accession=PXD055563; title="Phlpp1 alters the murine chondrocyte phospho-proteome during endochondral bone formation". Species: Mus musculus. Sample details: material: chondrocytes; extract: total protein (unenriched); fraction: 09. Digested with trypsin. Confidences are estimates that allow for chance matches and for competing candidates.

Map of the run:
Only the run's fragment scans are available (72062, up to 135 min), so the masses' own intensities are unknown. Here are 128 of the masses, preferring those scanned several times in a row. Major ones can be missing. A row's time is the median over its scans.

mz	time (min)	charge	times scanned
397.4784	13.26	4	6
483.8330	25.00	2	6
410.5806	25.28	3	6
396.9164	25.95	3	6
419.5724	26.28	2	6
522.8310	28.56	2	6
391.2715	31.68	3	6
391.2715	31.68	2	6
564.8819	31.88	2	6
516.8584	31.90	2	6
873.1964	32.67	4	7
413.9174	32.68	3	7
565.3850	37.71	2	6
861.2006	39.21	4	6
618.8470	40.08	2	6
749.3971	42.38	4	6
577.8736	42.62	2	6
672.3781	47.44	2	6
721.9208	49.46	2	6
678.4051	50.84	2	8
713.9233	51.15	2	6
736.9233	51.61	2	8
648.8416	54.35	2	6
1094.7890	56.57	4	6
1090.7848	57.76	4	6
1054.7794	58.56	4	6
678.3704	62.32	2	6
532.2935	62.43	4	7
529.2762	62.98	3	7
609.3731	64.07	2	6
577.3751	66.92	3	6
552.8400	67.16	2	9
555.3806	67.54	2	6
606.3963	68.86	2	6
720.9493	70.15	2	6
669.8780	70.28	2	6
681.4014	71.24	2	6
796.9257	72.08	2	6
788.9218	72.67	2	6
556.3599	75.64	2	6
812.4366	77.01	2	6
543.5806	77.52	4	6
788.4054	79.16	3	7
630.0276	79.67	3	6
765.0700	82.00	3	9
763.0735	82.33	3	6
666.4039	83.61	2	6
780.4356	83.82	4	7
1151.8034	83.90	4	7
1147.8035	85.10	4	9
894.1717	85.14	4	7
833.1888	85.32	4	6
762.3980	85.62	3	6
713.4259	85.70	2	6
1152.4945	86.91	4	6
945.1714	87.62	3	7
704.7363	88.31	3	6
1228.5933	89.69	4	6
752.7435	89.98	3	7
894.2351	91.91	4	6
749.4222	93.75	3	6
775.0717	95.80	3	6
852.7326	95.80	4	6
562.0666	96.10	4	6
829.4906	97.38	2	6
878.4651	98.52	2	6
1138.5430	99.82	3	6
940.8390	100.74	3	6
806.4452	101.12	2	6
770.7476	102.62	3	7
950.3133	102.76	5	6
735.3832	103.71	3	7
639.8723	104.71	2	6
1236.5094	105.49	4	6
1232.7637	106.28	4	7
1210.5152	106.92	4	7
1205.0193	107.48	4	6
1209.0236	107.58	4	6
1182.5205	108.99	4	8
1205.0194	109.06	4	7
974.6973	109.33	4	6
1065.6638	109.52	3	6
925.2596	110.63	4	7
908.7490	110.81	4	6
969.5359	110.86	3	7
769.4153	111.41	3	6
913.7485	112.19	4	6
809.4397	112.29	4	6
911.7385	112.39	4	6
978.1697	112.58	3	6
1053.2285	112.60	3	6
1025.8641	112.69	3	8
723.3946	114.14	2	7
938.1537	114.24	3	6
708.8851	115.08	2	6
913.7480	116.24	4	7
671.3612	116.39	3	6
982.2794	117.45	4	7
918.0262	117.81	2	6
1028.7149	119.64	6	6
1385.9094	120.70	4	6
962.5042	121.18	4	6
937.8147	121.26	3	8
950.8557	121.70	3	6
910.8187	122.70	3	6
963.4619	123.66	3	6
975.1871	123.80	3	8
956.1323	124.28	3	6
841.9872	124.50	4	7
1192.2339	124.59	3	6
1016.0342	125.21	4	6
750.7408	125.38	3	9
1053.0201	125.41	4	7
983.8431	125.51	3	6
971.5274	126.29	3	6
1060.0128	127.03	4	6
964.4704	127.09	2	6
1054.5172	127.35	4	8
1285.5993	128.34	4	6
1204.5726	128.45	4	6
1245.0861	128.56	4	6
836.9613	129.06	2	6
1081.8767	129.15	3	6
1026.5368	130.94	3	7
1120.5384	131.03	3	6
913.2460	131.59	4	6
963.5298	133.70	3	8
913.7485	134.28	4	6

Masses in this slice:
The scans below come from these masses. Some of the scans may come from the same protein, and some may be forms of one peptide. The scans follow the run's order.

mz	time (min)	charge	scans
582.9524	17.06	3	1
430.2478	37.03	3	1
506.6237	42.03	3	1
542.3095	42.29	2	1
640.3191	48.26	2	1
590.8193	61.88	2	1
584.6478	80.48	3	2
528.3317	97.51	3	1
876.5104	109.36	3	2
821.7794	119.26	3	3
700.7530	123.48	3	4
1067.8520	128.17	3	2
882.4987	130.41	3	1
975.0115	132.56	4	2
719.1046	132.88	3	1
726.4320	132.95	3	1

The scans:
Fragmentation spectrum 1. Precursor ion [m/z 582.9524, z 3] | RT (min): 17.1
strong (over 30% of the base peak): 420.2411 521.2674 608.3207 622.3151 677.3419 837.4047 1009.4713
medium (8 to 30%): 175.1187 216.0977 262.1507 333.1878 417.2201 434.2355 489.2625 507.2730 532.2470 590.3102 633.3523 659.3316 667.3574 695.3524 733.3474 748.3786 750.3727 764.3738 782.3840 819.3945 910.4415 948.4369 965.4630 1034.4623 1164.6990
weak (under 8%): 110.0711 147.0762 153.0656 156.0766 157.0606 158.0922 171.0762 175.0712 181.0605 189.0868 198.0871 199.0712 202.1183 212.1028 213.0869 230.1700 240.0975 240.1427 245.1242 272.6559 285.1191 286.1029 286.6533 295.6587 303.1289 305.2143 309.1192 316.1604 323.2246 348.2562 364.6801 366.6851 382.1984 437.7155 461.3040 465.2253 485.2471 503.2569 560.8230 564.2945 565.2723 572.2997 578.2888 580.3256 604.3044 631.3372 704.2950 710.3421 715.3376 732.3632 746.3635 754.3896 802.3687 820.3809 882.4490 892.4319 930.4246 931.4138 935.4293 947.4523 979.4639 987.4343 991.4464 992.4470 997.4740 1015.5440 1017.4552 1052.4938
Ranking:
1. (tmtpro)-N(deam)STSSQSQTSTASR 0.99
Ions assigned:
* 622.3151 = y6
* 837.4047 = y8
* 420.2411 = b1
* 521.2674 = y5
* 677.3419 = b4-H2O
* 608.3207 = b3
* 695.3524 = b4
* 750.3727 = y7
* 507.2730 = b2
* 764.3738 = b5-H2O
* 175.1187 = y1
* 590.3102 = b3-H2O
* 434.2355 = y4
* 782.3840 = b5
* 216.0977 = internal-SQ
* 489.2625 = b2-H2O
* 733.3474 = y7-NH3
* 910.4415 = b6
* 948.4369 = y9-NH3
* 262.1507 = y2
* 667.3574 = a4
* 819.3945 = y8-H2O
* 333.1878 = y3
* 965.4630 = y9
* 820.3809 = y8-NH3
* 158.0922 = y1-NH3
* 305.2143 = whole tag
* 171.0762 = internal-ST-H2O
* 245.1242 = y2-NH3
* 198.0871 = internal-SQ-H2O
* 732.3632 = y7-H2O
* 979.4639 = b7-H2O
* 947.4523 = y9-H2O
* 754.3896 = a5
* 604.3044 = y6-H2O
* 580.3256 = a3
* 316.1604 = y3-NH3
* 157.0606 = internal-SS-H2O
* 997.4740 = b7
* 285.1191 = internal-SSQ-H2O
* 303.1289 = internal-SSQ
* 1052.4938 = y10
* 366.6851 = y7-H2O++
* 175.0712 = internal-SS
* 882.4490 = a6
* 503.2569 = y5-H2O
* 189.0868 = internal-ST
* 147.0762 = internal-SS-CO
* 892.4319 = b6-H2O

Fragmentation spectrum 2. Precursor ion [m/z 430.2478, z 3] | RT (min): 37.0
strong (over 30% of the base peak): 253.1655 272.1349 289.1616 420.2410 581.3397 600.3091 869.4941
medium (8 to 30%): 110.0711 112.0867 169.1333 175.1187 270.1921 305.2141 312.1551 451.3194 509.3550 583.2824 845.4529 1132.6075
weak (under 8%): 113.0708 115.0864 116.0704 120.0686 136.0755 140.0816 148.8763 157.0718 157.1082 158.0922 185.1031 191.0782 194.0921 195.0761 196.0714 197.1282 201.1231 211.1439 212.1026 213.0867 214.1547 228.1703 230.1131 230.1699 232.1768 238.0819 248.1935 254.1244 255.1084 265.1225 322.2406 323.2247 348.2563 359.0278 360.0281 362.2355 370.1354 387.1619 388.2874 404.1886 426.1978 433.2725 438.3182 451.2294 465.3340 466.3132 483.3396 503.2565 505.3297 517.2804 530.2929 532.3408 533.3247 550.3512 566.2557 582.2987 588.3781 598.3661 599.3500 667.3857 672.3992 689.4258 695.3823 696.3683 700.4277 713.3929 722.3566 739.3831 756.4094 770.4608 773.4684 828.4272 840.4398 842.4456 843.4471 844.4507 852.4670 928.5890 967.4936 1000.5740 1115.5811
Ranking:
1. (tmtpro)-DLRPVDNR 0.99
Ions assigned:
* 289.1616 = y2
* 600.3091 = y5
* 420.2410 = b1
* 869.4941 = y7
* 272.1349 = y2-NH3
* 175.1187 = y1
* 270.1921 = internal-LR
* 312.1551 = internal-PVD
* 583.2824 = y5-NH3
* 305.2141 = whole tag
* 169.1333 = internal-PV-CO
* 112.0867 = imm. R-NH3
* 852.4670 = y7-NH3
* 158.0922 = y1-NH3
* 404.1886 = y3
* 503.2565 = y4
* 739.3831 = y6-NH3
* 1000.5740 = b6
* 197.1282 = internal-PV
* 689.4258 = b3
* 672.3992 = b3-NH3
* 387.1619 = y3-NH3
* 533.3247 = b2
* 466.3132 = internal-LRPV
* 582.2987 = y5-H2O
* 157.1082 = y1-H2O
* 426.1978 = internal-PVDN
* 756.4094 = y6
* 505.3297 = a2

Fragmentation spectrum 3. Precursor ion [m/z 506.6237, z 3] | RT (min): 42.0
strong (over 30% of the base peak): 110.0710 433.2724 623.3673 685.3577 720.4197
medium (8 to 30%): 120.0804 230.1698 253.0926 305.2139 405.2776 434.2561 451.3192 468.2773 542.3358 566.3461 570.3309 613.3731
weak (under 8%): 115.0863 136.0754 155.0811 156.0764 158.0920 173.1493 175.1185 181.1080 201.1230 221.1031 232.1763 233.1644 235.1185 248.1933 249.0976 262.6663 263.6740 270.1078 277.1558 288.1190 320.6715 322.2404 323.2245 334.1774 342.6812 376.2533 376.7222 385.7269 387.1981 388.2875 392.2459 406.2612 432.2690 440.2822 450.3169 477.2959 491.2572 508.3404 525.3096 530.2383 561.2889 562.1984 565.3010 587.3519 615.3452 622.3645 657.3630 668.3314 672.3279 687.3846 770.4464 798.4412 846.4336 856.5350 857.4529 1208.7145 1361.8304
Ranking:
1. (tmtpro)-QHDLPGDK(tmtpro) 0.99
Ions assigned:
* 685.3577 = b3
* 433.2724 = b1
* 110.0710 = imm. H
* 720.4197 = y4
* 623.3673 = y3
* 570.3309 = b2
* 451.3192 = y1
* 542.3358 = a2
* 305.2139 = whole tag
* 253.0926 = internal-HD
* 566.3461 = y2
* 405.2776 = a1
* 657.3630 = a3
* 668.3314 = b3-NH3
* 277.1558 = b2-NH3++
* 155.0811 = internal-PG
* 334.1774 = b3-H2O++
* 270.1078 = internal-PGD
* 770.4464 = a4
* 798.4412 = b4

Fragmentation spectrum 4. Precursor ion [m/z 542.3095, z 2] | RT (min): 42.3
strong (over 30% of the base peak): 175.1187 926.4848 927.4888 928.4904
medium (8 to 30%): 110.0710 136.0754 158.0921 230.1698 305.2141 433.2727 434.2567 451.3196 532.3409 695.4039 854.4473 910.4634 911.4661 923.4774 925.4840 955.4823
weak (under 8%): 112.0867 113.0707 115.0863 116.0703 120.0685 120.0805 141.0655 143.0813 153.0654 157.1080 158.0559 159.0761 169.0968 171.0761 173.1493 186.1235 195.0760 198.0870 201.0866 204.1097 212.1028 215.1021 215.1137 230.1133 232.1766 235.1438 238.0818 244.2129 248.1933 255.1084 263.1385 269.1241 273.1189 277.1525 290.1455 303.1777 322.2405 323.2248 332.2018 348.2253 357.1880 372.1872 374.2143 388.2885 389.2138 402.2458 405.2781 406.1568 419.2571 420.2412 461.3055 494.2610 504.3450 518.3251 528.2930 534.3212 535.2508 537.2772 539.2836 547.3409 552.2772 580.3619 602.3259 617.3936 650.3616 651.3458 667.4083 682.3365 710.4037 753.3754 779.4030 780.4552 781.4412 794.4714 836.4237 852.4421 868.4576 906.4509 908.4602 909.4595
Ranking: not identified

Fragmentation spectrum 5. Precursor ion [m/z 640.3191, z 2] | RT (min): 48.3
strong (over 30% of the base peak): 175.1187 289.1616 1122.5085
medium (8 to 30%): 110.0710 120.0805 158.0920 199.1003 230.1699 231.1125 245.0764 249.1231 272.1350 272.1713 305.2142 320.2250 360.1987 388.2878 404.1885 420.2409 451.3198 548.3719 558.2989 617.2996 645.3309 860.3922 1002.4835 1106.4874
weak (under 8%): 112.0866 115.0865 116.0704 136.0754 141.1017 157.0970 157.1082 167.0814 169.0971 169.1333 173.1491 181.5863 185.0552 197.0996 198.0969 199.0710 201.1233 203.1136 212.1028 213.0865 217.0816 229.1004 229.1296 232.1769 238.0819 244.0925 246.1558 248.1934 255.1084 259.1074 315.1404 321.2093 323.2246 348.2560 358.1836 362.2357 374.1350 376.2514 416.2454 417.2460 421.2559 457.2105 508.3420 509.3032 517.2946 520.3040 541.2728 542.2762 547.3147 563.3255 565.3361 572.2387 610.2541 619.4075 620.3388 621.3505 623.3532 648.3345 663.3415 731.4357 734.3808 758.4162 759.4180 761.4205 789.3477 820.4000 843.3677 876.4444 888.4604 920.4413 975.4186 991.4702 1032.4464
Ranking:
1. (tmtpro)-DPMIDN(deam)NR 0.99
Ions assigned:
* 289.1616 = y2
* 175.1187 = y1
* 420.2409 = b1
* 860.3922 = y7
* 404.1885 = y3
* 305.2142 = whole tag
* 272.1350 = y2-NH3
* 158.0920 = y1-NH3
* 648.3345 = b3
* 991.4702 = b6
* 876.4444 = b5
* 112.0866 = imm. R-NH3
* 157.1082 = y1-H2O
* 843.3677 = y7-NH3
* 572.2387 = internal-PMIDN(deam)
* 457.2105 = internal-PMID
* 620.3388 = a3
* 517.2946 = b2
* 761.4205 = b4

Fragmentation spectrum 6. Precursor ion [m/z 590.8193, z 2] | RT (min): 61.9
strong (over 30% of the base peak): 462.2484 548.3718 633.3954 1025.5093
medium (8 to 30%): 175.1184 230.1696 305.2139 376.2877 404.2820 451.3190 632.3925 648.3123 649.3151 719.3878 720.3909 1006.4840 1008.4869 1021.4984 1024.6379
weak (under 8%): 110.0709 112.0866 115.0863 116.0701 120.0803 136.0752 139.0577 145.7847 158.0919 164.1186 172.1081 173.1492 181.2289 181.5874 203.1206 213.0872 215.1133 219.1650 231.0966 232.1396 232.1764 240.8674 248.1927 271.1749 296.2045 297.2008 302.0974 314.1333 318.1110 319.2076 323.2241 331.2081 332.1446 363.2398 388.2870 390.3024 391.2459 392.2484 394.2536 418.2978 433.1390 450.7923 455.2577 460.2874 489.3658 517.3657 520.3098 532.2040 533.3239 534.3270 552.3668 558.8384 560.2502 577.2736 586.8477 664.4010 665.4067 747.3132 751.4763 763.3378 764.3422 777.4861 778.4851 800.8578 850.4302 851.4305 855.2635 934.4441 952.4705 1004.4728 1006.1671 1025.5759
Ranking:
1. (tmtpro)-IDADMVGR 0.99
Ions assigned:
* 462.2484 = y4
* 305.2139 = whole tag
* 175.1184 = y1
* 648.3123 = y6
* 719.3878 = b4
* 418.2978 = b1
* 158.0919 = y1-NH3
* 215.1133 = y2-NH3
* 533.3239 = b2
* 232.1396 = y2
* 560.2502 = y5-NH3
* 331.2081 = y3
* 112.0866 = imm. R-NH3
* 850.4302 = b5
* 577.2736 = y5
* 763.3378 = y7
* 390.3024 = a1

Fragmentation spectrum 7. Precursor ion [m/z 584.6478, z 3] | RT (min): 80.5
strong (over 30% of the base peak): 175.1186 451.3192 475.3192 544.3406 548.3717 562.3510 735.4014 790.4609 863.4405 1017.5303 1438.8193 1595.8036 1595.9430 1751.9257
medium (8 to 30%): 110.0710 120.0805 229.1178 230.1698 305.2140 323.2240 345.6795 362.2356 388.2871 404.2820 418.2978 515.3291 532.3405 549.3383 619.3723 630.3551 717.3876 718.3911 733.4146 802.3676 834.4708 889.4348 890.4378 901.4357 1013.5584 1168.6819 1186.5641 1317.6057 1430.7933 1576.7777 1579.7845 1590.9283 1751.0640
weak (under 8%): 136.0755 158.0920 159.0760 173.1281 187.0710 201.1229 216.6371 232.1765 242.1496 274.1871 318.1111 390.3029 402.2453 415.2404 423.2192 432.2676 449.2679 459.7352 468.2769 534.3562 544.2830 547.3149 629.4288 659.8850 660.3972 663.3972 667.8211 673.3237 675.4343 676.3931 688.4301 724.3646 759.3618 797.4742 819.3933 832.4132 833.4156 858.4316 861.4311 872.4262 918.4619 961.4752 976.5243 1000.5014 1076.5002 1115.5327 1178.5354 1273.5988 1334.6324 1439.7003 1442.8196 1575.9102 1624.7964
Ranking:
1. (tmtpro)-LMADVVEEETRR 0.99
Ions assigned:
* 735.4014 = b4
* 175.1186 = y1
* 1017.5303 = y8
* 1751.9257 = prec
* 418.2978 = b1
* 802.3676 = y6-NH3
* 305.2140 = whole tag
* 834.4708 = b5
* 717.3876 = b4-H2O
* 549.3383 = b2
* 901.4357 = y7-NH3
* 345.6795 = y5++
* 1317.6057 = y11-NH3
* 1186.5641 = y10-NH3
* 673.3237 = y5-NH3
* 1334.6324 = y11
* 432.2676 = y3
* 918.4619 = y7
* 819.3933 = y6
* 667.8211 = y11++
* 216.6371 = y3++
* 318.1111 = internal-MAD
* 544.2830 = y4-NH3
* 459.7352 = y7++
* 158.0920 = y1-NH3
* 1000.5014 = y8-NH3
* 390.3029 = a1
* 1115.5327 = y9-NH3
* 415.2404 = y3-NH3

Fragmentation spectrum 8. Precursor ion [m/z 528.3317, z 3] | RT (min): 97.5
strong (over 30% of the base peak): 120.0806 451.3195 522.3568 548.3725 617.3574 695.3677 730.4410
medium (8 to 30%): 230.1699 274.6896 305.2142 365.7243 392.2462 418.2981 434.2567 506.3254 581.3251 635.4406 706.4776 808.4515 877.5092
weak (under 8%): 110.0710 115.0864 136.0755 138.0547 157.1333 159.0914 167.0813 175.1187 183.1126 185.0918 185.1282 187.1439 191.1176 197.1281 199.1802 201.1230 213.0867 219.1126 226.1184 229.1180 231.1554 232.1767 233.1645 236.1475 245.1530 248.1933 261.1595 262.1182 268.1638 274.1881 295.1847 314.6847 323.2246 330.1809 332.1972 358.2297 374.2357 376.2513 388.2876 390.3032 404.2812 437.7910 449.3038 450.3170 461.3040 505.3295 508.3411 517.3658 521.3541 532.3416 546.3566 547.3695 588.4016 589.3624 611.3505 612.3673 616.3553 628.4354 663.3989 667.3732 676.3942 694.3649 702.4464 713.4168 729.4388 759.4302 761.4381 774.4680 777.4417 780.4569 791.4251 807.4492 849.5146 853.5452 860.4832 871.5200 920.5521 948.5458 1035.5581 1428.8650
Ranking:
1. (tmtpro)-SPQLFALAK(tmtpro) 0.99
Ions assigned:
* 617.3574 = b3
* 451.3195 = y1
* 730.4410 = b4
* 120.0806 = imm. F
* 522.3568 = y2
* 392.2462 = b1
* 635.4406 = y3
* 305.2142 = whole tag
* 706.4776 = y4
* 877.5092 = b5
* 702.4464 = a4
* 948.5458 = b6
* 589.3624 = a3
* 226.1184 = internal-PQ
* 849.5146 = a5
* 157.1333 = internal-AL-CO
* 920.5521 = a6
* 233.1645 = internal-LF-CO
* 219.1126 = internal-FA
* 261.1595 = internal-LF
* 505.3295 = y2-NH3
* 853.5452 = y5
* 191.1176 = internal-FA-CO
* 461.3040 = a2
* 185.1282 = internal-AL
* 860.4832 = b5-NH3
* 713.4168 = b4-NH3
* 332.1972 = internal-LFA

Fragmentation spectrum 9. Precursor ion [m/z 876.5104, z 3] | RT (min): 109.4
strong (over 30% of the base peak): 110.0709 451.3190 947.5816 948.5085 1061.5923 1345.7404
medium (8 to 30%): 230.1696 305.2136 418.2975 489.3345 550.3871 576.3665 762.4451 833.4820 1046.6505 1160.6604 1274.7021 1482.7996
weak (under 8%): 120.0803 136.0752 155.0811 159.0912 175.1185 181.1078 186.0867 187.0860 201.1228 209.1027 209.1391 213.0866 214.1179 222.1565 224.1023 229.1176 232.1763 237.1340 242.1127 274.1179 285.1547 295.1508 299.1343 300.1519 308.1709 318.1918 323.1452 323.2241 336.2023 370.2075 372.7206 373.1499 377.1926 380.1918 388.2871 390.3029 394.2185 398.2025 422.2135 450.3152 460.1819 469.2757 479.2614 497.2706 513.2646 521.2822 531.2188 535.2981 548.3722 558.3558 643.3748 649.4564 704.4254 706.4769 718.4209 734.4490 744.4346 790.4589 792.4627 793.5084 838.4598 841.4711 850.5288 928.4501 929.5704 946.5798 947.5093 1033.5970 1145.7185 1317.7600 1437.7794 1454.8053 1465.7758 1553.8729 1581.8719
Ranking:
1. (tmtpro)-IASWADIVNAHVVPGSGVVK(tmtpro) 0.99
Ions assigned:
* 948.5085 = b6
* 947.5816 = y7
* 1345.7404 = b10
* 1061.5923 = b7
* 110.0709 = imm. H
* 451.3190 = y1
* 418.2975 = b1
* 1160.6604 = b8
* 576.3665 = b3
* 762.4451 = b4
* 833.4820 = b5
* 550.3871 = y2
* 1274.7021 = b9
* 489.3345 = b2
* 305.2136 = whole tag
* 1482.7996 = b11
* 1046.6505 = y8
* 159.0912 = imm. W
* 398.2025 = internal-PGSGV
* 390.3029 = a1
* 1454.8053 = a11
* 850.5288 = y6
* 237.1340 = internal-HV
* 323.1452 = internal-NAH
* 209.1391 = internal-HV-CO
* 706.4769 = y4
* 497.2706 = internal-PGSGVV
* 308.1709 = internal-AHV
* 422.2135 = internal-VNAH
* 181.1078 = internal-AH-CO
* 373.1499 = internal-WAD
* 744.4346 = b4-H2O
* 209.1027 = internal-AH
* 558.3558 = b3-H2O
* 1033.5970 = a7
* 793.5084 = y5
* 734.4490 = a4
* 299.1343 = internal-PGSG
* 1465.7758 = b11-NH3
* 1581.8719 = b12
* 214.1179 = internal-VN
* 929.5704 = y7-H2O
* 649.4564 = y3
* 1553.8729 = a12
* 460.1819 = internal-SWAD
* 336.2023 = internal-HVV
* 285.1547 = internal-VNA
* 1145.7185 = y9
* 201.1228 = internal-DI-CO
* 548.3722 = a3
* 274.1179 = internal-SW
* 155.0811 = internal-PG
* 242.1127 = internal-PGS
* 229.1176 = internal-DI
* 186.0867 = internal-NA
* 224.1023 = internal-PGS-H2O

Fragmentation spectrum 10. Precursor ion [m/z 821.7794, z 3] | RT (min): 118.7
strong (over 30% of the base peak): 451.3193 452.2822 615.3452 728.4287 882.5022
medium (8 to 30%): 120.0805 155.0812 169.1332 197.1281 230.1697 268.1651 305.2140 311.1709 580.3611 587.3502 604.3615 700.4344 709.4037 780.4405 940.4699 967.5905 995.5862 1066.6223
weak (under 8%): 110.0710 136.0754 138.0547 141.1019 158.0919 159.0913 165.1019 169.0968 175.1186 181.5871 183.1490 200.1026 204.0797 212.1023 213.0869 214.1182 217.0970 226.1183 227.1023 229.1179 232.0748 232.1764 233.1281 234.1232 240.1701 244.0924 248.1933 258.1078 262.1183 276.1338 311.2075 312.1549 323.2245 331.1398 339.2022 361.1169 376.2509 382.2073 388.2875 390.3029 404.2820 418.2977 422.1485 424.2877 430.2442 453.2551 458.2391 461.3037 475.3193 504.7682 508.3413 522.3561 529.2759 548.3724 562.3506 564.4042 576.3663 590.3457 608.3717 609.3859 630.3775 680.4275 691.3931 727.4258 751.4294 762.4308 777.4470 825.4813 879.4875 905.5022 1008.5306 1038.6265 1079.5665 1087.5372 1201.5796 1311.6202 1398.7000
Ranking:
1. (tmtpro)-FYLPGLAPVNFC(cam)AEEK(tmtpro) 0.99
Ions assigned:
* 728.4287 = b3
* 615.3452 = b2
* 882.5022 = b5
* 451.3193 = y1
* 452.2822 = b1
* 1066.6223 = b7
* 311.1709 = internal-PVN
* 780.4405 = y4
* 580.3611 = y2
* 995.5862 = b6
* 709.4037 = y3
* 120.0805 = imm. F
* 169.1332 = internal-PV-CO
* 305.2140 = whole tag
* 940.4699 = y5
* 700.4344 = a3
* 197.1281 = internal-PV
* 268.1651 = internal-LPG
* 587.3502 = a2
* 155.0812 = internal-PG
* 967.5905 = a6
* 424.2877 = a1
* 458.2391 = internal-PVNF
* 136.0754 = imm. Y
* 1087.5372 = y6
* 1201.5796 = y7
* 339.2022 = internal-PGLA
* 234.1232 = internal-NF-CO
* 262.1183 = internal-NF
* 562.3506 = y2-H2O
* 691.3931 = y3-H2O
* 169.0968 = internal-AP
* 762.4308 = y4-H2O
* 141.1019 = internal-AP-CO
* 382.2073 = y4-NH3++
* 422.1485 = internal-NFC(cam)
* 204.0797 = internal-C(cam)A-CO
* 1038.6265 = a7
* 825.4813 = b4
* 361.1169 = internal-C(cam)AE
* 232.0748 = internal-C(cam)A
* 214.1182 = internal-VN

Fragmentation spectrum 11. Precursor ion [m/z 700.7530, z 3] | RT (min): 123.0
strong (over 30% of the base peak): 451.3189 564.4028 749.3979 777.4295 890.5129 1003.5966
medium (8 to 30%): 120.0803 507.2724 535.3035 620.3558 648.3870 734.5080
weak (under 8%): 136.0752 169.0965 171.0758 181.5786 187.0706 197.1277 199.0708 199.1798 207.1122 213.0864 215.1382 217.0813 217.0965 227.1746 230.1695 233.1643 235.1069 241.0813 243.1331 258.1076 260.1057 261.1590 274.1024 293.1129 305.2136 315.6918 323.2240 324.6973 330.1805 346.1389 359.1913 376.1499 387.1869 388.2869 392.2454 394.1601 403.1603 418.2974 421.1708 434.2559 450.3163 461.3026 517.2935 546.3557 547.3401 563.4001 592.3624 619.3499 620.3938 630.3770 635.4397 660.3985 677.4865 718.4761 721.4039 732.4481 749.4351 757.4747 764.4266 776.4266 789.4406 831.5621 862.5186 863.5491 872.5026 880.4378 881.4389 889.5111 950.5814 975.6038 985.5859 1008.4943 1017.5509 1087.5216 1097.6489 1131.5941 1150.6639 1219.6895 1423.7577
Ranking:
1. (tmtpro)-ETIEILFSEGLIK(tmtpro) 0.99
Ions assigned:
* 777.4295 = b4
* 890.5129 = b5
* 451.3189 = y1
* 564.4028 = y2
* 1003.5966 = b6
* 734.5080 = y4
* 120.0803 = imm. F
* 648.3870 = b3
* 535.3035 = b2
* 274.1024 = internal-SEG
* 677.4865 = y3
* 434.2559 = b1
* 950.5814 = y6
* 305.2136 = whole tag
* 1150.6639 = b7
* 217.0813 = internal-SE
* 863.5491 = y5
* 862.5186 = a5
* 235.1069 = internal-FS
* 217.0965 = internal-FS-H2O
* 421.1708 = internal-FSEG
* 233.1643 = internal-LF-CO
* 1423.7577 = b10
* 261.1590 = internal-LF
* 1097.6489 = y7
* 749.4351 = a4
* 975.6038 = a6
* 243.1331 = internal-IE
* 197.1277 = internal-TI-H2O
* 630.3770 = b3-H2O
* 620.3938 = a3
* 985.5859 = b6-H2O
* 872.5026 = b5-H2O
* 207.1122 = internal-FS-CO
* 517.2935 = b2-H2O
* 199.0708 = internal-SE-H2O
* 199.1798 = internal-IL-CO
* 1219.6895 = b8-H2O
* 387.1869 = internal-SEGL
* 215.1382 = internal-TI
* 227.1746 = internal-IL
* 187.0706 = internal-EG
Likely co-fragmented peptide: (tmtpro)-SDLEMQYETLQEELM(ox)ALK(tmtpro) (4+, m/z 699.61): b2 507.2724, b3 620.3558, y3 635.4397, b4 749.3979, b5 880.4378, b6 1008.4943

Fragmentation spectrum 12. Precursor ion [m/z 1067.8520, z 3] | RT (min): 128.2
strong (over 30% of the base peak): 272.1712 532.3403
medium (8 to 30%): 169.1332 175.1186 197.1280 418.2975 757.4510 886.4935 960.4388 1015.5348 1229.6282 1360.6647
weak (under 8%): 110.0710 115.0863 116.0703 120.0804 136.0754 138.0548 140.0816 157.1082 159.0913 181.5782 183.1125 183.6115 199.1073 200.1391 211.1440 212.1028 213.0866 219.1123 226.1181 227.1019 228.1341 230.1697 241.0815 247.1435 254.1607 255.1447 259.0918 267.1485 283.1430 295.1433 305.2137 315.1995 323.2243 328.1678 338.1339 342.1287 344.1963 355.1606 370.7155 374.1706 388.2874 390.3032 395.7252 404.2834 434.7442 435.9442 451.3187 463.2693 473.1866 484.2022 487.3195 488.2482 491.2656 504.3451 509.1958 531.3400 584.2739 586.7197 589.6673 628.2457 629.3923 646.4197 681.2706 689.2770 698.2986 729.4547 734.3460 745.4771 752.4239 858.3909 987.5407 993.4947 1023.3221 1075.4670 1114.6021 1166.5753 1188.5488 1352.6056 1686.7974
Ranking:
1. (tmtpro)-LNPQEEVDMPVFFYIDPEFAEDPR 0.99
Ions assigned:
* 272.1712 = y2
* 532.3403 = b2
* 960.4388 = y8
* 886.4935 = b5
* 1229.6282 = b8
* 175.1186 = y1
* 757.4510 = b4
* 1015.5348 = b6
* 418.2975 = b1
* 169.1332 = internal-PV-CO
* 197.1280 = internal-PV
* 1360.6647 = b9
* 226.1181 = internal-PQ
* 120.0804 = imm. F
* 255.1447 = y2-NH3
* 136.0754 = imm. Y
* 305.2137 = whole tag
* 1114.6021 = b7
* 698.2986 = internal-PQEEVD
* 355.1606 = internal-PQE
* 344.1963 = internal-PVF
* 390.3032 = a1
* 267.1485 = internal-FF-CO
* 227.1019 = internal-PE
* 254.1607 = y2-H2O
* 259.0918 = internal-EE
* 484.2022 = internal-PQEE
* 1075.4670 = y9
* 1188.5488 = y10
* 504.3451 = a2
* 295.1433 = internal-FF
* 342.1287 = internal-DPE
* 374.1706 = internal-PEF
* 689.2770 = internal-PEFAED
* 734.3460 = y6
* 199.1073 = internal-PE-CO
* 213.0866 = internal-DP
* 729.4547 = a4
* 987.5407 = a6
* 629.3923 = b3
* 491.2656 = internal-PVFF
* 157.1082 = y1-H2O
* 328.1678 = internal-MPV
* 241.0815 = internal-EE-H2O
* 473.1866 = internal-EEVD
* 212.1028 = internal-NP
* 858.3909 = y21+++
* 247.1435 = internal-VF
* 219.1123 = internal-FA

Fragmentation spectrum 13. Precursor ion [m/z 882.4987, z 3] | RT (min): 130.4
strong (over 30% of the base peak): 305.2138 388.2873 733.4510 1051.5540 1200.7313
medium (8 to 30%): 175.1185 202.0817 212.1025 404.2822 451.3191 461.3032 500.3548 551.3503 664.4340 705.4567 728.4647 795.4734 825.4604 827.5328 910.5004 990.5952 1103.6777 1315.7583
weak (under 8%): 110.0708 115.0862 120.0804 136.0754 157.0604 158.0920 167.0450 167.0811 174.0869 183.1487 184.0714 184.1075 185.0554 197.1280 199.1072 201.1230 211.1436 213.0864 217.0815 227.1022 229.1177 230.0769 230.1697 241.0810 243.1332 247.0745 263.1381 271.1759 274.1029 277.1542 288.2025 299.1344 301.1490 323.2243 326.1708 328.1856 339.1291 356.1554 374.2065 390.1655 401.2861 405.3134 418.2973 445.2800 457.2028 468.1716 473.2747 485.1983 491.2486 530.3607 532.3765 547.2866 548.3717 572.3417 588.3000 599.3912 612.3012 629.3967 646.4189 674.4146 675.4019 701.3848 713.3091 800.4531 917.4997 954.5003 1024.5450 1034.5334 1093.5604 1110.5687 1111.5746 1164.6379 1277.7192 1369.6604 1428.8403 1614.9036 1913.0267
Ranking:
1. SNVK(tmtpro)PNSGELDPLYVVEVLLR 0.99
Ions assigned:
* 1200.7313 = y10
* 733.4510 = b4
* 305.2138 = whole tag
* 990.5952 = y8
* 202.0817 = b2
* 827.5328 = y7
* 1315.7583 = y11
* 728.4647 = y6
* 175.1185 = y1
* 212.1025 = internal-PN
* 1103.6777 = y9
* 500.3548 = y4
* 705.4567 = a4
* 374.2065 = internal-PLY
* 629.3967 = y5
* 211.1436 = internal-PL
* 183.1487 = internal-PL-CO
* 1428.8403 = y12
* 701.3848 = internal-PLYVVE
* 473.2747 = internal-PLYV
* 299.1344 = internal-PNS
* 136.0754 = imm. Y
* 1614.9036 = y14
* 485.1983 = internal-PNSGE
* 1913.0267 = y17
* 185.0554 = b2-NH3
* 401.2861 = y3
* 328.1856 = internal-VVE
* 301.1490 = b3
* 271.1759 = y2-NH3
* 326.1708 = internal-LDP
* 532.3765 = internal-VK(tmtpro)
* 229.1177 = internal-LD
* 277.1542 = internal-LY
* 274.1029 = internal-SGE
* 356.1554 = internal-PNSG
* 646.4189 = internal-NVK(tmtpro)
* 263.1381 = internal-YV
* 288.2025 = y2
* 243.1332 = internal-EL
* 201.1230 = internal-LD-CO
* 184.0714 = b2-H2O
* 491.2486 = internal-YVVE
* 530.3607 = internal-K(tmtpro)P
* 184.1075 = internal-PN-CO
* 174.0869 = a2
* 158.0920 = y1-NH3
* 213.0864 = internal-DP
* 572.3417 = internal-PLYVV

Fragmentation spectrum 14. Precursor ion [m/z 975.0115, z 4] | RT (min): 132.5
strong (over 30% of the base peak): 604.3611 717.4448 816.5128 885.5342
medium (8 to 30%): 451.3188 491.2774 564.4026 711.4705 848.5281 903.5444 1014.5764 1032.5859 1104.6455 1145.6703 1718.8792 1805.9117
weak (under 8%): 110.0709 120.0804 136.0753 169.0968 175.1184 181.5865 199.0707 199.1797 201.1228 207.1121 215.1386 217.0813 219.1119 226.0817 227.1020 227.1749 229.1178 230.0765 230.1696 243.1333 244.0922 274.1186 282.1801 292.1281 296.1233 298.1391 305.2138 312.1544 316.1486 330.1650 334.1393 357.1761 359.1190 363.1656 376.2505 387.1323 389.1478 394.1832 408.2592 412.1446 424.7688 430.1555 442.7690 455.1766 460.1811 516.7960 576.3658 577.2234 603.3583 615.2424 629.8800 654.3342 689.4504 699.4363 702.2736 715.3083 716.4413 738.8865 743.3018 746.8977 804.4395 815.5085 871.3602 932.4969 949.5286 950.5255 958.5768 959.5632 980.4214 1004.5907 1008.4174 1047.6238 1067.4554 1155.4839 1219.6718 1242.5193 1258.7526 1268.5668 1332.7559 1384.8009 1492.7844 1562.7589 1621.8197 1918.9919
Ranking:
1. (tmtpro)-ADIIVSELLGSFADNELSPEC(cam)LDGAQHFLK(tmtpro) 0.99
Ions assigned:
* 717.4448 = b4
* 604.3611 = b3
* 816.5128 = b5
* 885.5342 = b6-H2O
* 1014.5764 = b7-H2O
* 1032.5859 = b7
* 1718.8792 = y12
* 491.2774 = b2
* 711.4705 = y3
* 564.4026 = y2
* 451.3188 = y1
* 1145.6703 = b8
* 1104.6455 = y7
* 848.5281 = y4
* 903.5444 = b6
* 1805.9117 = y13
* 1219.6718 = y8
* 120.0804 = imm. F
* 615.2424 = internal-PEC(cam)LD
* 217.0813 = internal-SE
* 376.2505 = b1
* 298.1391 = internal-VSE-H2O
* 244.0922 = internal-NE
* 387.1323 = internal-PEC(cam)
* 305.2138 = whole tag
* 1258.7526 = b9
* 199.0707 = internal-SE-H2O
* 959.5632 = y5-NH3
* 359.1190 = internal-DNE
* 1492.7844 = y10
* 227.1020 = internal-PE
* 689.4504 = a4
* 312.1544 = internal-SEL-H2O
* 274.1186 = internal-GSF-H2O
* 230.0765 = internal-DN
* 1332.7559 = y9
* 1918.9919 = y14
* 576.3658 = a3
* 1004.5907 = a7
* 110.0709 = imm. H
* 430.1555 = internal-ADNE
* 357.1761 = internal-NEL
* 1047.6238 = y6
* 330.1650 = internal-SEL
* 229.1178 = internal-DI
* 243.1333 = internal-EL
* 389.1478 = internal-C(cam)LD
* 201.1228 = internal-LS
* 334.1393 = internal-FAD
* 746.8977 = y10++
* 227.1749 = internal-II
* 215.1386 = internal-EL-CO
* 394.1832 = internal-GAQH
* 219.1119 = internal-FA
* 226.0817 = internal-NE-H2O
* 1384.8009 = b11-H2O
* 363.1656 = internal-GSFA
* 199.1797 = internal-II-CO
* 316.1486 = internal-VSE
* 1621.8197 = y11
* 699.4363 = b4-H2O
* 424.7688 = y4++
* 292.1281 = internal-GSF

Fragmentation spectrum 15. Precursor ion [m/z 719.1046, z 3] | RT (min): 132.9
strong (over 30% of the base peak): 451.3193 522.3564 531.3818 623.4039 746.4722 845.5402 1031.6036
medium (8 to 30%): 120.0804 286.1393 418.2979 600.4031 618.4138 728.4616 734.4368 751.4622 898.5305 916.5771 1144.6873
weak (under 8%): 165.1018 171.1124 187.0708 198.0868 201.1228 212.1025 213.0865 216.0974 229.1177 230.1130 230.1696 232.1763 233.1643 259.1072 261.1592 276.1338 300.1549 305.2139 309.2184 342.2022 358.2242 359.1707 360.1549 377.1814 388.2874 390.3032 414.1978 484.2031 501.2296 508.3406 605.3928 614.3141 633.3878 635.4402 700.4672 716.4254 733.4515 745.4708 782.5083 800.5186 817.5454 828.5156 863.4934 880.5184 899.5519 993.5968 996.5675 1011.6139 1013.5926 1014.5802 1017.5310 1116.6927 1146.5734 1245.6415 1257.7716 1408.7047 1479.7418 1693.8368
Ranking:
1. (tmtpro)-LLSQVADILFQTAK(tmtpro) 0.99
Ions assigned:
* 1031.6036 = b7
* 746.4722 = b4
* 845.5402 = b5
* 451.3193 = y1
* 522.3564 = y2
* 623.4039 = y3
* 531.3818 = b2
* 728.4616 = b4-H2O
* 916.5771 = b6
* 418.2979 = b1
* 1144.6873 = b8
* 618.4138 = b3
* 898.5305 = y5
* 751.4622 = y4
* 600.4031 = b3-H2O
* 120.0804 = imm. F
* 286.1393 = internal-VAD
* 734.4368 = y4-NH3
* 733.4515 = y4-H2O
* 1257.7716 = b9
* 305.2139 = whole tag
* 276.1338 = internal-FQ
* 1011.6139 = y6
* 817.5454 = a5
* 880.5184 = y5-H2O
* 605.3928 = y3-H2O
* 1116.6927 = a8
* 233.1643 = internal-LF-CO
* 201.1228 = internal-LS
* 216.0974 = internal-SQ
* 390.3032 = a1
* 198.0868 = internal-SQ-H2O
* 1013.5926 = b7-H2O
* 212.1025 = internal-QT-H2O
* 993.5968 = y6-H2O
* 359.1707 = internal-FQT-H2O
* 828.5156 = b5-NH3
* 377.1814 = internal-FQT
* 261.1592 = internal-LF
* 414.1978 = internal-QVAD
* 229.1177 = internal-DI
* 171.1124 = internal-VA
* 1014.5802 = b7-NH3
* 230.1130 = internal-QT
* 899.5519 = b6-NH3
* 300.1549 = internal-ADI
* 187.0708 = internal-AD
* 342.2022 = internal-DIL
Likely co-fragmented peptide: (tmtpro)-AEFEVHEVYAVDVLVSSGEGK(tmtpro) (4+, m/z 718.89): y2 508.3406, b6 1017.5310, b7 1146.5734, b8 1245.6415, b9 1408.7047, b10 1479.7418, b12 1693.8368

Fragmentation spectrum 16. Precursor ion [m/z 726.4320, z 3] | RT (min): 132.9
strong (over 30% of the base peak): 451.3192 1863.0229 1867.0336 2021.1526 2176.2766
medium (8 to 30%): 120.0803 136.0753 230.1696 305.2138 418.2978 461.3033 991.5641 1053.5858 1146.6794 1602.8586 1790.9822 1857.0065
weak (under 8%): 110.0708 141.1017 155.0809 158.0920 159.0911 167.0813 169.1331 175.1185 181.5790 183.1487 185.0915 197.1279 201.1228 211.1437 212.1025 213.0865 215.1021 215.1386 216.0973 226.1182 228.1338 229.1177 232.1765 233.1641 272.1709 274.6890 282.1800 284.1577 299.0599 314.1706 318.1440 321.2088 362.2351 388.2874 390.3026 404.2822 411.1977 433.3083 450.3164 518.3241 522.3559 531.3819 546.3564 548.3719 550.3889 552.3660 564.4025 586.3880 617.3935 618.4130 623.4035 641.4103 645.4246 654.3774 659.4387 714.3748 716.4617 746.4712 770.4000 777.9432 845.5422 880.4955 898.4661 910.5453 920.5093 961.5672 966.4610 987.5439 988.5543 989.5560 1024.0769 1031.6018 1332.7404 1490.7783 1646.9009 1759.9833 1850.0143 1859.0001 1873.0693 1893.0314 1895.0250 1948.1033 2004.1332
Ranking: unassigned

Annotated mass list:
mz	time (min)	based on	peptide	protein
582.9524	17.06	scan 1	(tmtpro)-N(deam)STSSQSQTSTASR	Fip1l1
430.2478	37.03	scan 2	(tmtpro)-DLRPVDNR	Mtrex
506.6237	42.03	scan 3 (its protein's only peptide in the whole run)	(tmtpro)-QHDLPGDK(tmtpro)	Fads3 (rests on one peptide)
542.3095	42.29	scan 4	not assigned	-
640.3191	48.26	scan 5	(tmtpro)-DPMIDN(deam)NR	Prmt5
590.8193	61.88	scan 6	(tmtpro)-IDADMVGR	Umps
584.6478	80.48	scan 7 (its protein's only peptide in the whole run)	(tmtpro)-LMADVVEEETRR	Dcp1a (rests on one peptide)
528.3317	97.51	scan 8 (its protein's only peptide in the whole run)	(tmtpro)-SPQLFALAK(tmtpro)	Ttc27 (rests on one peptide)
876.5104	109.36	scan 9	(tmtpro)-IASWADIVNAHVVPGSGVVK(tmtpro)	Umps
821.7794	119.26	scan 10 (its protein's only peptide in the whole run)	(tmtpro)-FYLPGLAPVNFC(cam)AEEK(tmtpro)	Tm9sf2 (rests on one peptide)
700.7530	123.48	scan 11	(tmtpro)-ETIEILFSEGLIK(tmtpro)	Mtrex
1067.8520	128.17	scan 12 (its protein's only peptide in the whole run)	(tmtpro)-LNPQEEVDMPVFFYIDPEFAEDPR	Cox11 (rests on one peptide)
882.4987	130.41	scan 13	SNVK(tmtpro)PNSGELDPLYVVEVLLR	Mtrex
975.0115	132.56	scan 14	(tmtpro)-ADIIVSELLGSFADNELSPEC(cam)LDGAQHFLK(tmtpro)	Prmt5
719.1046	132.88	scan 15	(tmtpro)-LLSQVADILFQTAK(tmtpro)	Umps
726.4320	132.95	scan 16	not assigned	-

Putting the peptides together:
- Scans 2, 11 and 13: 3 peptides of Exosome RNA helicase MTR4 (Mtrex, Q9CZU3). These scans cover residues 463-475, 679-699 and 747-754 of its 1040 residues.
- Scans 5 and 14: 2 peptides of Protein arginine N-methyltransferase 5 (Prmt5, Q8CIG8). These scans cover residues 429-458 and 527-534 of its 637 residues.
- Scans 6, 9 and 15: 3 peptides of Uridine 5'-monophosphate synthase (Umps, P13439). These scans cover residues 49-62, 189-196 and 333-352 of its 481 residues.